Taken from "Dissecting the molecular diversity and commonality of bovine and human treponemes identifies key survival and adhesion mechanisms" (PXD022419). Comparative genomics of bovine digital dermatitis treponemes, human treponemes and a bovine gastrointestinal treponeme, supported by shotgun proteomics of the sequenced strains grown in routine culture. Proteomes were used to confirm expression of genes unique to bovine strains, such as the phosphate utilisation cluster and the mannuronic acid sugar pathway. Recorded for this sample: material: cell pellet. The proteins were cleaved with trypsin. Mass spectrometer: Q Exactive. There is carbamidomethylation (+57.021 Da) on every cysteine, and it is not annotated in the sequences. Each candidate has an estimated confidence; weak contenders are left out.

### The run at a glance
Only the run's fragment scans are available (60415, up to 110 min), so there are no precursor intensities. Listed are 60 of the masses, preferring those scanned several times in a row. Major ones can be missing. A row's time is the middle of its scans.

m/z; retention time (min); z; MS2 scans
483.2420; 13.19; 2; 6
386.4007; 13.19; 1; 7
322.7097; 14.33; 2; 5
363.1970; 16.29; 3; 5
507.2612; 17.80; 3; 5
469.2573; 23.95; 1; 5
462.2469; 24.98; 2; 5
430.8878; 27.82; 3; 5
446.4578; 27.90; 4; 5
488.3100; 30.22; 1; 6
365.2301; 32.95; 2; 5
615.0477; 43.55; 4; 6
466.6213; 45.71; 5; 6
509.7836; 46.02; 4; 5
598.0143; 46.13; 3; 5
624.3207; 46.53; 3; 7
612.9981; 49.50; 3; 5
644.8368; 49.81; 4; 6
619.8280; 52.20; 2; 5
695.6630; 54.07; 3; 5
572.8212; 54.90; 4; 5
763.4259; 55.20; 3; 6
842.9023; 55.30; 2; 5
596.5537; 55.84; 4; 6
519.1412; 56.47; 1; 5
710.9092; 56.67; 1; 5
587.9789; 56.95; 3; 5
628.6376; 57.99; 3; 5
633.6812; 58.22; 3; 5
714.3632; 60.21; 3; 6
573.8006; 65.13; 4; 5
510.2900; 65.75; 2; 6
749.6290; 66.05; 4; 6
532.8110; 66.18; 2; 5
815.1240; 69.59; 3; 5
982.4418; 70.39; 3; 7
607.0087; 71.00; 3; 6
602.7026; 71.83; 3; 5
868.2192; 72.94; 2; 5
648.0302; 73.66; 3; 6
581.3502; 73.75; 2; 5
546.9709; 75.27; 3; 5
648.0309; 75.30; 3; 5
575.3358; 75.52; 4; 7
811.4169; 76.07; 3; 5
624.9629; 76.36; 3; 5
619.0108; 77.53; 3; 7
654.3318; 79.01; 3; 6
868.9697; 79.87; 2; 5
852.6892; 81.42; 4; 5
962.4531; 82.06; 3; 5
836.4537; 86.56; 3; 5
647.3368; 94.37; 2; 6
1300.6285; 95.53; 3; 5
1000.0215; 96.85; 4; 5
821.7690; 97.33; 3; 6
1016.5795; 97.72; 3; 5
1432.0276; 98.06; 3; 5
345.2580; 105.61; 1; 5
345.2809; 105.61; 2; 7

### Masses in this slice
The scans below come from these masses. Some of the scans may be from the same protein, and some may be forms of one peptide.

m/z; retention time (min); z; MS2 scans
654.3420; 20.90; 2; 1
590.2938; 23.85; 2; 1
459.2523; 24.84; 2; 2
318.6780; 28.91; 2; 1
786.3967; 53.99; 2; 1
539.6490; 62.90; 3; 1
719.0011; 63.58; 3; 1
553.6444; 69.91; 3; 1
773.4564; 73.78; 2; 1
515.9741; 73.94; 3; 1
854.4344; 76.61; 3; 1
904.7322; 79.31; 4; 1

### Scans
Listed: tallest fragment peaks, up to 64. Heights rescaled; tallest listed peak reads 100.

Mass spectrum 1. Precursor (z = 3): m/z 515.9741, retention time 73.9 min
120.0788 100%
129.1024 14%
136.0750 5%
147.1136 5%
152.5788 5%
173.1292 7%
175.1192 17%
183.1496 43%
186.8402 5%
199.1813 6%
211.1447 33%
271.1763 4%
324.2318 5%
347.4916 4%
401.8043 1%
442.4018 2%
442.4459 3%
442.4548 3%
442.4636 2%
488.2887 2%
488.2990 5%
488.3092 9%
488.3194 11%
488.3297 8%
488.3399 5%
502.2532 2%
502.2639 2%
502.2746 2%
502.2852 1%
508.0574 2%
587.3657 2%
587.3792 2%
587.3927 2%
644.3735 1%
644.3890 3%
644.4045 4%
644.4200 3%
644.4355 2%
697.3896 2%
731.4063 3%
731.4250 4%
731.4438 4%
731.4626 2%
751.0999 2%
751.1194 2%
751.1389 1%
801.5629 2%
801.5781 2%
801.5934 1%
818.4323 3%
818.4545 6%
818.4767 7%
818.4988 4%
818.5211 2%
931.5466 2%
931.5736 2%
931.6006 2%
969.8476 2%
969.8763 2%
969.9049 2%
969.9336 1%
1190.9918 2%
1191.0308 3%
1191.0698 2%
Interpreted peaks:
- 175.1192: y1 +R
- 488.3194: y4 +SLL
- 587.3927: y5 +V
- 644.4045: y6 +G
- 731.4438: y7 +S
- 818.4767: y8 +S
- 931.5466: y9 +L
- 502.2639: b5
- 271.1763: y2-NH3
- 120.0788: Imm-F
Proposed peptide: SGFPIILSSGVSLLR - very strong, 99%
From: SAF domain protein (FUT82_11785, A0A0B7H211, Treponema phagedenis)

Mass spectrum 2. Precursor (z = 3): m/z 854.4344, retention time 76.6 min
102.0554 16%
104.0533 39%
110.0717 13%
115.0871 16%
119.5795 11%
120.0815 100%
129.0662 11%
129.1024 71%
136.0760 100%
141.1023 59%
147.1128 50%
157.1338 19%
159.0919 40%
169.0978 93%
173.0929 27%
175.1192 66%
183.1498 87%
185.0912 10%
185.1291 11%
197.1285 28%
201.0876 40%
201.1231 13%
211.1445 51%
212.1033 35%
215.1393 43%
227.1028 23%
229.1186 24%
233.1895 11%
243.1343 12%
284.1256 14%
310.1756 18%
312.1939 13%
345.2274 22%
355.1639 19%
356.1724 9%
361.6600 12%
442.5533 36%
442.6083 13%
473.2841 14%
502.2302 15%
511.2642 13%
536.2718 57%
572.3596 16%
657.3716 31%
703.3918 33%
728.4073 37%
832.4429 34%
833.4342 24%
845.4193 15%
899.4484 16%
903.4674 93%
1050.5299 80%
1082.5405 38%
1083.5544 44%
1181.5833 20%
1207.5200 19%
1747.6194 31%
Interpreted peaks:
- 175.1192: y1 +R
- 345.2274: y3 +AV
- 473.2841: y4 +Q
- 572.3596: y5 +V
- 703.3918: y6 +M
- 832.4429: y7 +E
- 903.4674: y8 +A
- 1050.5299: y9 +F
- 1181.5833: y10 +M
- 201.0876: b2 +AE
- 899.4484: b9
- 1083.5544: b11 +AL
- 173.0929: a2
- 102.0554: Imm-E
- 104.0533: Imm-M
- 120.0815: Imm-F
Proposed peptide: AEGGLDDKIALEPAMFAEMVQAVR - very strong, 99%
From: SAF domain protein (FUT82_11785, A0A0B7H211, Treponema phagedenis)

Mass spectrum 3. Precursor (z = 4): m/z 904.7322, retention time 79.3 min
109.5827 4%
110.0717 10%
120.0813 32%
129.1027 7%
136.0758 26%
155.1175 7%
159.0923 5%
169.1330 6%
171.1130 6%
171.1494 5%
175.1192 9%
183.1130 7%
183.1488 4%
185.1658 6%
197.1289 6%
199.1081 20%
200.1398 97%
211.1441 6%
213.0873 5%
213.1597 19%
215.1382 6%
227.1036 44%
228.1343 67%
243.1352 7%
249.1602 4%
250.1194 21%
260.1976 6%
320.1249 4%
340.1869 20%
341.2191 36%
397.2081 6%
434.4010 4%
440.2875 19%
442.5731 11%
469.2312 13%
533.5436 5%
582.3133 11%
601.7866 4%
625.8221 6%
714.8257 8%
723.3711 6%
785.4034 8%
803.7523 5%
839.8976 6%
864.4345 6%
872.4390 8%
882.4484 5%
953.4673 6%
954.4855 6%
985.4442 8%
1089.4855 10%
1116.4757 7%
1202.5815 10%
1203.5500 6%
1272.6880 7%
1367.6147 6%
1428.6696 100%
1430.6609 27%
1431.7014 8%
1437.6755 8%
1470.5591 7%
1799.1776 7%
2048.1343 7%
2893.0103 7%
Interpreted peaks: nothing assigned
Proposed peptide: no confident match

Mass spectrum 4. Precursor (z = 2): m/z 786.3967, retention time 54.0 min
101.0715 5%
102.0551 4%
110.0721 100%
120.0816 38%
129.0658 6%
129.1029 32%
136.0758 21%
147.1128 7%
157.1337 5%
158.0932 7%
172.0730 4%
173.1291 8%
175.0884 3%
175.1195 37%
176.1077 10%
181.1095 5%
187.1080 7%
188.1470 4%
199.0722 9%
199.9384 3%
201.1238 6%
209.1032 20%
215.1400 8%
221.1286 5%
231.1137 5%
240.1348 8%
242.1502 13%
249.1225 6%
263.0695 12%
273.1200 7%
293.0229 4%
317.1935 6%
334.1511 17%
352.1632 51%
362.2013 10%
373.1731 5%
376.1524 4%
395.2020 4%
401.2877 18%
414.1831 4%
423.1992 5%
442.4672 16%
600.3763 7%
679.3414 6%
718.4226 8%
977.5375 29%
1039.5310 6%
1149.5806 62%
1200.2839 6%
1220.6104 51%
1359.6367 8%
Interpreted peaks:
- 175.1195: y1 +R
- 401.2877: y3 +II
- 977.5375: y9
- 1149.5806: y11 +GD
- 1220.6104: y12 +A
- 679.3414: y13²⁺ +H
- 352.1632: b3 +DVH
- 423.1992: b4 +A
- 158.0932: y1-NH3
- 334.1511: b3-H2O
- 187.1080: a2
- 395.2020: a4
- 101.0715: AG-CO internal
- 129.0658: AG internal
- 181.1095: HA-CO internal
- 209.1032: HA internal
- 110.0721: Imm-H
- 120.0816: Imm-F
Proposed peptide: DVHAGDGAVFSDIIR - strong, 90%
From: SAF domain protein (FUT82_11785, A0A0B7H211, Treponema phagedenis)

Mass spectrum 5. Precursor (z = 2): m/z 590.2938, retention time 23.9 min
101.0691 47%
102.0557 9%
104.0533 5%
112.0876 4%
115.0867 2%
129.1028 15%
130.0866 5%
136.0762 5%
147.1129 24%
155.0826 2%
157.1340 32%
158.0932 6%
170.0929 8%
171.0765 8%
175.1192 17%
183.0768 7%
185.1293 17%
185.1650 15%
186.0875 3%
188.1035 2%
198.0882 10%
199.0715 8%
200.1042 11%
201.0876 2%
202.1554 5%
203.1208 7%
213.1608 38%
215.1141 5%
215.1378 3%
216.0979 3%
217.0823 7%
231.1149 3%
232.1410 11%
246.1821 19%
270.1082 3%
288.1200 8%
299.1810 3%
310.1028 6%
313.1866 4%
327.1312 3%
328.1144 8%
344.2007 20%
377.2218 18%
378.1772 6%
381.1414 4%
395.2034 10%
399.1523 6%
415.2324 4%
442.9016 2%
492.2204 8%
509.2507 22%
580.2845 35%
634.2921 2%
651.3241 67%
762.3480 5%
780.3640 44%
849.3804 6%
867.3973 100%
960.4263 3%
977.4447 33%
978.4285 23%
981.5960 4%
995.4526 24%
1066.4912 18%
Interpreted peaks:
- 175.1192: y1 +R
- 232.1410: y2 +G
- 395.2034: y3 +Y
- 509.2507: y4 +N
- 580.2845: y5 +A
- 651.3241: y6 +A
- 780.3640: y7 +E
- 867.3973: y8 +S
- 995.4526: y9 +Q
- 1066.4912: y10 +A
- 185.1293: b2 +LA
- 313.1866: b3 +Q
- 158.0932: y1-NH3
- 215.1141: y2-NH3
- 378.1772: y3-NH3
- 492.2204: y4-NH3
- 634.2921: y6-NH3
- 762.3480: y7-H2O
- 849.3804: y8-H2O
- 977.4447: y9-H2O
- 978.4285: y9-NH3
- 157.1340: a2
- 183.0768: EA-H2O internal
- 186.0875: AN internal
- 188.1035: QS-CO internal
- 198.0882: QS-H2O internal
- 199.0715: SE-H2O internal
- 200.1042: AQ internal
- 201.0876: EA internal
- 216.0979: QS internal
- 217.0823: SE internal
- 270.1082: SEA-H2O internal
- 288.1200: SEA internal
- 102.0557: Imm-E
- 112.0876: Imm-R-NH3
- 136.0762: Imm-Y
Proposed peptide: LAQSEAANYGR - very strong, 99%
From: SAF domain protein (FUT82_11785, A0A0B7H211, Treponema phagedenis)

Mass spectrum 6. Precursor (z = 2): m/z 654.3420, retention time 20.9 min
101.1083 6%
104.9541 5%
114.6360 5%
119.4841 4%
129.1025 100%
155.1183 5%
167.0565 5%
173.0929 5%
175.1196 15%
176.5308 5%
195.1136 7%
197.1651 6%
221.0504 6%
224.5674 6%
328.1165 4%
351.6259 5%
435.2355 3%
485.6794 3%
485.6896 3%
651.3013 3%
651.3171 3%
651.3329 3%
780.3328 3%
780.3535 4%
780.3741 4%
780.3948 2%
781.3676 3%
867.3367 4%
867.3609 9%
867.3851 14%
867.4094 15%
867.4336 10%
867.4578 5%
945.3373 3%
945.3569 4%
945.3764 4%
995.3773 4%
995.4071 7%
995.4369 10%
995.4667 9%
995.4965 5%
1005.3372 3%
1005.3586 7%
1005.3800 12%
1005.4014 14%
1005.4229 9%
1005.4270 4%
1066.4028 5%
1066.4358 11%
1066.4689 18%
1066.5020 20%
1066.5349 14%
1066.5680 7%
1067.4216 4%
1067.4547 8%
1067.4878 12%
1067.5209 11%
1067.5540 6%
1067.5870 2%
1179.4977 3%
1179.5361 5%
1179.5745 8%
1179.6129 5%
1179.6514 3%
Against scan 5, this peptide measures about 128.10 Da heavier. Shared peaks include scan 5's y1, y6, y7, y8, y9 and y10.
Interpreted peaks:
- 175.1196: y1 +R
- 651.3171: y6
- 780.3535: y7 +E
- 867.3851: y8 +S
- 995.4667: y9 +Q
- 1066.5020: y10 +A
- 1179.5745: y11 +L
- 101.1083: a1
Proposed peptide: KLAQSEAANYGR - very strong, 99%
From: SAF domain protein (FUT82_11785, A0A0B7H211, Treponema phagedenis)

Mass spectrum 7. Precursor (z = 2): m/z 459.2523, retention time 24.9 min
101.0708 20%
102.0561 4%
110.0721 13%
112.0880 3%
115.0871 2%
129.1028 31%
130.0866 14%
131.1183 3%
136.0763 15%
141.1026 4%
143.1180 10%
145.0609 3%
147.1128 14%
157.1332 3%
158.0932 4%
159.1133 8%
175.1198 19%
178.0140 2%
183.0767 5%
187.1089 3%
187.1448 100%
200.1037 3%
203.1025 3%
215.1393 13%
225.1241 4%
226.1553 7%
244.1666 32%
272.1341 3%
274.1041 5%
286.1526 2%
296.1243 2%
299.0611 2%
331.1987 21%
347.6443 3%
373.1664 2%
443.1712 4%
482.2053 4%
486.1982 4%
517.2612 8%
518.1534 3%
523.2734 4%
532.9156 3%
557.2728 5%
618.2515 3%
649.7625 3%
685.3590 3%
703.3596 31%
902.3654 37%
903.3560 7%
Interpreted peaks:
- 147.1128: y1 +K
- 244.1666: y2 +P
- 331.1987: y3 +S
- 517.2612: y5 +GE
- 703.3596: y7 +SV
- 215.1393: b2 +TL
- 129.1028: y1-H2O
- 130.0866: y1-NH3
- 226.1553: y2-H2O
- 685.3590: y7-H2O
- 187.1448: a2
- 159.1133: SV-CO internal
- 187.1089: SV internal
- 274.1041: GES internal
- 102.0561: Imm-E
Proposed peptide: TLSVGESPK - very strong, 99%
From: SAF domain protein (FUT82_11785, A0A0B7H211, Treponema phagedenis)

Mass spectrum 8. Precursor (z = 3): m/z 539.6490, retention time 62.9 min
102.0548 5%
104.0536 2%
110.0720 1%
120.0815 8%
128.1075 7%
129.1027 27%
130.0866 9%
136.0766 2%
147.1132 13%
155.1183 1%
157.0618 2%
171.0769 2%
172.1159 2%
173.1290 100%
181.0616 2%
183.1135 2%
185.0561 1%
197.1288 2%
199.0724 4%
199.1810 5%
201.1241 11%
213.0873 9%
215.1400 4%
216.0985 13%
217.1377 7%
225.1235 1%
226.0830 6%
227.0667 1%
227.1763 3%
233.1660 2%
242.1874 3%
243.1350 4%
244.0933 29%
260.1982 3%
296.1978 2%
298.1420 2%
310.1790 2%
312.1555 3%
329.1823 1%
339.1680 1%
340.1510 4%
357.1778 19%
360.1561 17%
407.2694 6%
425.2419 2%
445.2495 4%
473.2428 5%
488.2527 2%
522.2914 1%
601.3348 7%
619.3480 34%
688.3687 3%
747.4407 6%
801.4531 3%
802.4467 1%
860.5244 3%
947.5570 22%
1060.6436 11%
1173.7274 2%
Interpreted peaks:
- 147.1132: y1 +K
- 260.1982: y2 +I
- 407.2694: y3 +F
- 522.2914: y4 +D
- 619.3480: y5 +P
- 310.1790: y5²⁺
- 747.4407: y6 +K
- 860.5244: y7 +L
- 947.5570: y8 +S
- 1060.6436: y9 +I
- 1173.7274: y10 +L
- 201.1241: b2 +SL
- 129.1027: y1-H2O
- 130.0866: y1-NH3
- 242.1874: y2-H2O
- 601.3348: y5-H2O
- 183.1135: b2-H2O
- 298.1420: b3-NH3
- 173.1290: a2
- 199.1810: LI-CO internal
- 213.0873: PD internal
- 215.1400: EL-CO internal
- 216.0985: NE-CO internal
- 225.1235: EL-H2O internal
- 226.0830: NE-H2O internal
- 227.1763: LI internal
- 243.1350: EL internal
- 244.0933: NE internal
- 339.1680: LNE-H2O internal
- 357.1778: LNE internal
- 360.1561: PDF internal
- 473.2428: PDFI internal
- 488.2527: KPDF internal
- 102.0548: Imm-E
- 120.0815: Imm-F
Proposed peptide: SLNELISLKPDFIK - very strong, 99%
From: SAF domain protein (FUT82_11785, A0A0B7H211, Treponema phagedenis)

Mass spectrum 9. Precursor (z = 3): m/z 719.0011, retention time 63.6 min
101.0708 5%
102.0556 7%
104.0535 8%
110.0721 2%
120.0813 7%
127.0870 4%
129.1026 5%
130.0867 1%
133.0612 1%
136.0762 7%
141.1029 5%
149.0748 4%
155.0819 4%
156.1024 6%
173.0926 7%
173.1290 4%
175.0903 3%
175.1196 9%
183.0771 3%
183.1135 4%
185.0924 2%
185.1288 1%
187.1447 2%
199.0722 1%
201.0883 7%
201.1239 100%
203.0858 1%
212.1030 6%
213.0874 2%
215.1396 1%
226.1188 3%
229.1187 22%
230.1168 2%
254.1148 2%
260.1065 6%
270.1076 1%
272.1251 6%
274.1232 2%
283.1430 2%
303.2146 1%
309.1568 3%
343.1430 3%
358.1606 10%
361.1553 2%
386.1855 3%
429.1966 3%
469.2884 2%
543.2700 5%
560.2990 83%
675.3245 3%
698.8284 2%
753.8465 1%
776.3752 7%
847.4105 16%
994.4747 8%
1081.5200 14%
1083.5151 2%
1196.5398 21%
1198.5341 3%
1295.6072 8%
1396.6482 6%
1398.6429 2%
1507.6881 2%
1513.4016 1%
Interpreted peaks:
- 175.1196: y1 +R
- 303.2146: y2 +K
- 560.2990: y4 +PC
- 675.3245: y5 +D
- 776.3752: y6 +T
- 847.4105: y7 +A
- 994.4747: y8 +F
- 1081.5200: y9 +S
- 1196.5398: y10 +D
- 1295.6072: y11 +V
- 1396.6482: y12 +T
- 698.8284: y12²⁺
- 229.1187: b2 +DI
- 358.1606: b3 +E
- 429.1966: b4 +A
- 543.2700: y4-NH3
- 1507.6881: y13-NH3
- 753.8465: y13-H2O²⁺
- 201.1239: a2
- 155.0819: AT-H2O internal
- 173.0926: AT internal
- 175.0903: AM-CO internal
- 183.0771: EA-H2O internal
- 185.0924: DP-CO internal
- 201.0883: EA internal
- 203.0858: AM internal
- 213.0874: DP internal
- 254.1148: EAA-H2O internal
- 260.1065: MQ internal
- 272.1251: EAA internal
- 274.1232: AAM internal
- 343.1430: MQT-H2O internal
- 361.1553: MQT internal
- 386.1855: PCK internal
- 101.0708: Imm-Q
- 102.0556: Imm-E
- 104.0535: Imm-M
- 120.0813: Imm-F
Proposed peptide: DIEAAMQTVDSFATDPCKR - very strong, 99%
From: SAF domain protein (FUT82_11785, A0A0B7H211, Treponema phagedenis)

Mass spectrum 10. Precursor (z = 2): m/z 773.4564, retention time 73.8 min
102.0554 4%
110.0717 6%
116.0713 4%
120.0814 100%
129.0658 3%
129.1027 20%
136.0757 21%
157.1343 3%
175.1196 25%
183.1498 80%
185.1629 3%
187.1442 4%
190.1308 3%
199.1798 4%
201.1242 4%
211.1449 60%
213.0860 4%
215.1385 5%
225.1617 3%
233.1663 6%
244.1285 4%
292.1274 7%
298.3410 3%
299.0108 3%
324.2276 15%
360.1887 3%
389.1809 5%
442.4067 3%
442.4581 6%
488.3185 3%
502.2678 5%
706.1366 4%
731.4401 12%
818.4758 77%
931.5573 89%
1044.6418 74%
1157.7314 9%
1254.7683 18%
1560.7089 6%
Same neutral mass as scan 1, at another charge and at about the same time. Shared peaks include scan 1's b5, y1, y4, y7, y8 and y9.
Interpreted peaks:
- 175.1196: y1 +R
- 488.3185: y4 +SLL
- 731.4401: y7 +SGV
- 818.4758: y8 +S
- 931.5573: y9 +L
- 1044.6418: y10 +I
- 1157.7314: y11 +I
- 1254.7683: y12 +P
- 292.1274: b3 +SGF
- 389.1809: b4 +P
- 502.2678: b5 +I
- 183.1498: PI-CO internal
- 201.1242: LS internal
- 211.1449: PI internal
- 244.1285: SGV internal
- 324.2276: PII internal
- 120.0814: Imm-F
Proposed peptide: SGFPIILSSGVSLLR - very strong, 99%
From: SAF domain protein (FUT82_11785, A0A0B7H211, Treponema phagedenis)

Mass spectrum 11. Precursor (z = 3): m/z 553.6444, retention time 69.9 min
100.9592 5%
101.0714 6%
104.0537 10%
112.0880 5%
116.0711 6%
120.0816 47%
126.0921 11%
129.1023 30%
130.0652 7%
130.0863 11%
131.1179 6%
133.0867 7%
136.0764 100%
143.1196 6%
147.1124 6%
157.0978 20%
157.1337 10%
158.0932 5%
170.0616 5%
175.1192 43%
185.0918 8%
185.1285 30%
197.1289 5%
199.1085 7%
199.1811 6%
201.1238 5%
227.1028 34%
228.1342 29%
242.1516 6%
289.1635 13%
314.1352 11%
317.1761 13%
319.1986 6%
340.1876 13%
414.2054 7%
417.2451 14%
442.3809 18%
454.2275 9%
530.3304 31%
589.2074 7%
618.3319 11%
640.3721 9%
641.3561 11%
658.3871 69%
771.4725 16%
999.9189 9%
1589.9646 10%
Interpreted peaks:
- 175.1192: y1 +R
- 417.2451: y3 +LE
- 530.3304: y4 +L
- 658.3871: y5 +Q
- 771.4725: y6 +L
- 185.1285: b2 +IA
- 158.0932: y1-NH3
- 640.3721: y5-H2O
- 641.3561: y5-NH3
- 157.1337: a2
- 157.0978: SP-CO internal
- 185.0918: SP internal
- 199.1085: PE-CO internal
- 227.1028: PE internal
- 228.1342: LN internal
- 242.1516: LQ internal
- 314.1352: SPE internal
- 340.1876: PEL internal
- 454.2275: PELN internal
- 101.0714: Imm-Q
- 112.0880: Imm-R-NH3
- 136.0764: Imm-Y
Proposed peptide: IASPELNYLQLLER - strong, 90%
From: SAF domain protein (FUT82_11785, A0A0B7H211, Treponema phagedenis)

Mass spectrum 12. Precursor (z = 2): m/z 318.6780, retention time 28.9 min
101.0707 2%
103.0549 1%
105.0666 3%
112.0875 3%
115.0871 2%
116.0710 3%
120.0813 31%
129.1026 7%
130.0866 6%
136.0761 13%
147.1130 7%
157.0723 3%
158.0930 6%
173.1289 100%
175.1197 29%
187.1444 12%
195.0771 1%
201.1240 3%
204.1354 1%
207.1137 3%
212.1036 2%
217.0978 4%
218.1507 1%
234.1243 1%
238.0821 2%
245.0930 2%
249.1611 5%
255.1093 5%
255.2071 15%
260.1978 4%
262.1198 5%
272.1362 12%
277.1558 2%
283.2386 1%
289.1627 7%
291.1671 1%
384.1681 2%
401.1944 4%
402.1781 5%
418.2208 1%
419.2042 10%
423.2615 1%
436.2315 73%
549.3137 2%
Interpreted peaks: nothing assigned
Proposed peptide: unassigned

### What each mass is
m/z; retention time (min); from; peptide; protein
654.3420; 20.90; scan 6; KLAQSEAANYGR; SAF domain protein (A0A0B7H211)
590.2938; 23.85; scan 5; LAQSEAANYGR; SAF domain protein (A0A0B7H211)
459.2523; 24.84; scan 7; TLSVGESPK; SAF domain protein (A0A0B7H211)
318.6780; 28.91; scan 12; unlabelled; -
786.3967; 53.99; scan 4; DVHAGDGAVFSDIIR; SAF domain protein (A0A0B7H211)
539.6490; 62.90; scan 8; SLNELISLKPDFIK; SAF domain protein (A0A0B7H211)
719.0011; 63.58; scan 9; DIEAAMQTVDSFATDPCKR; SAF domain protein (A0A0B7H211)
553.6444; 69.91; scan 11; IASPELNYLQLLER; SAF domain protein (A0A0B7H211)
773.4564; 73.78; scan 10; SGFPIILSSGVSLLR; SAF domain protein (A0A0B7H211)
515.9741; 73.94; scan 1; SGFPIILSSGVSLLR; SAF domain protein (A0A0B7H211)
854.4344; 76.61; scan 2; AEGGLDDKIALEPAMFAEMVQAVR; SAF domain protein (A0A0B7H211)
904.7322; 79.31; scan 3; unlabelled; -

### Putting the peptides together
- Scans 1, 2, 4, 5, 6, 7, 8, 9, 10 and 11: 9 peptides of SAF domain protein (FUT82_11785, A0A0B7H211, Treponema phagedenis). These scans cover residues 141-168, 172-205, 270-293, 327-338, 368-376 and 389-403 of its 409 residues.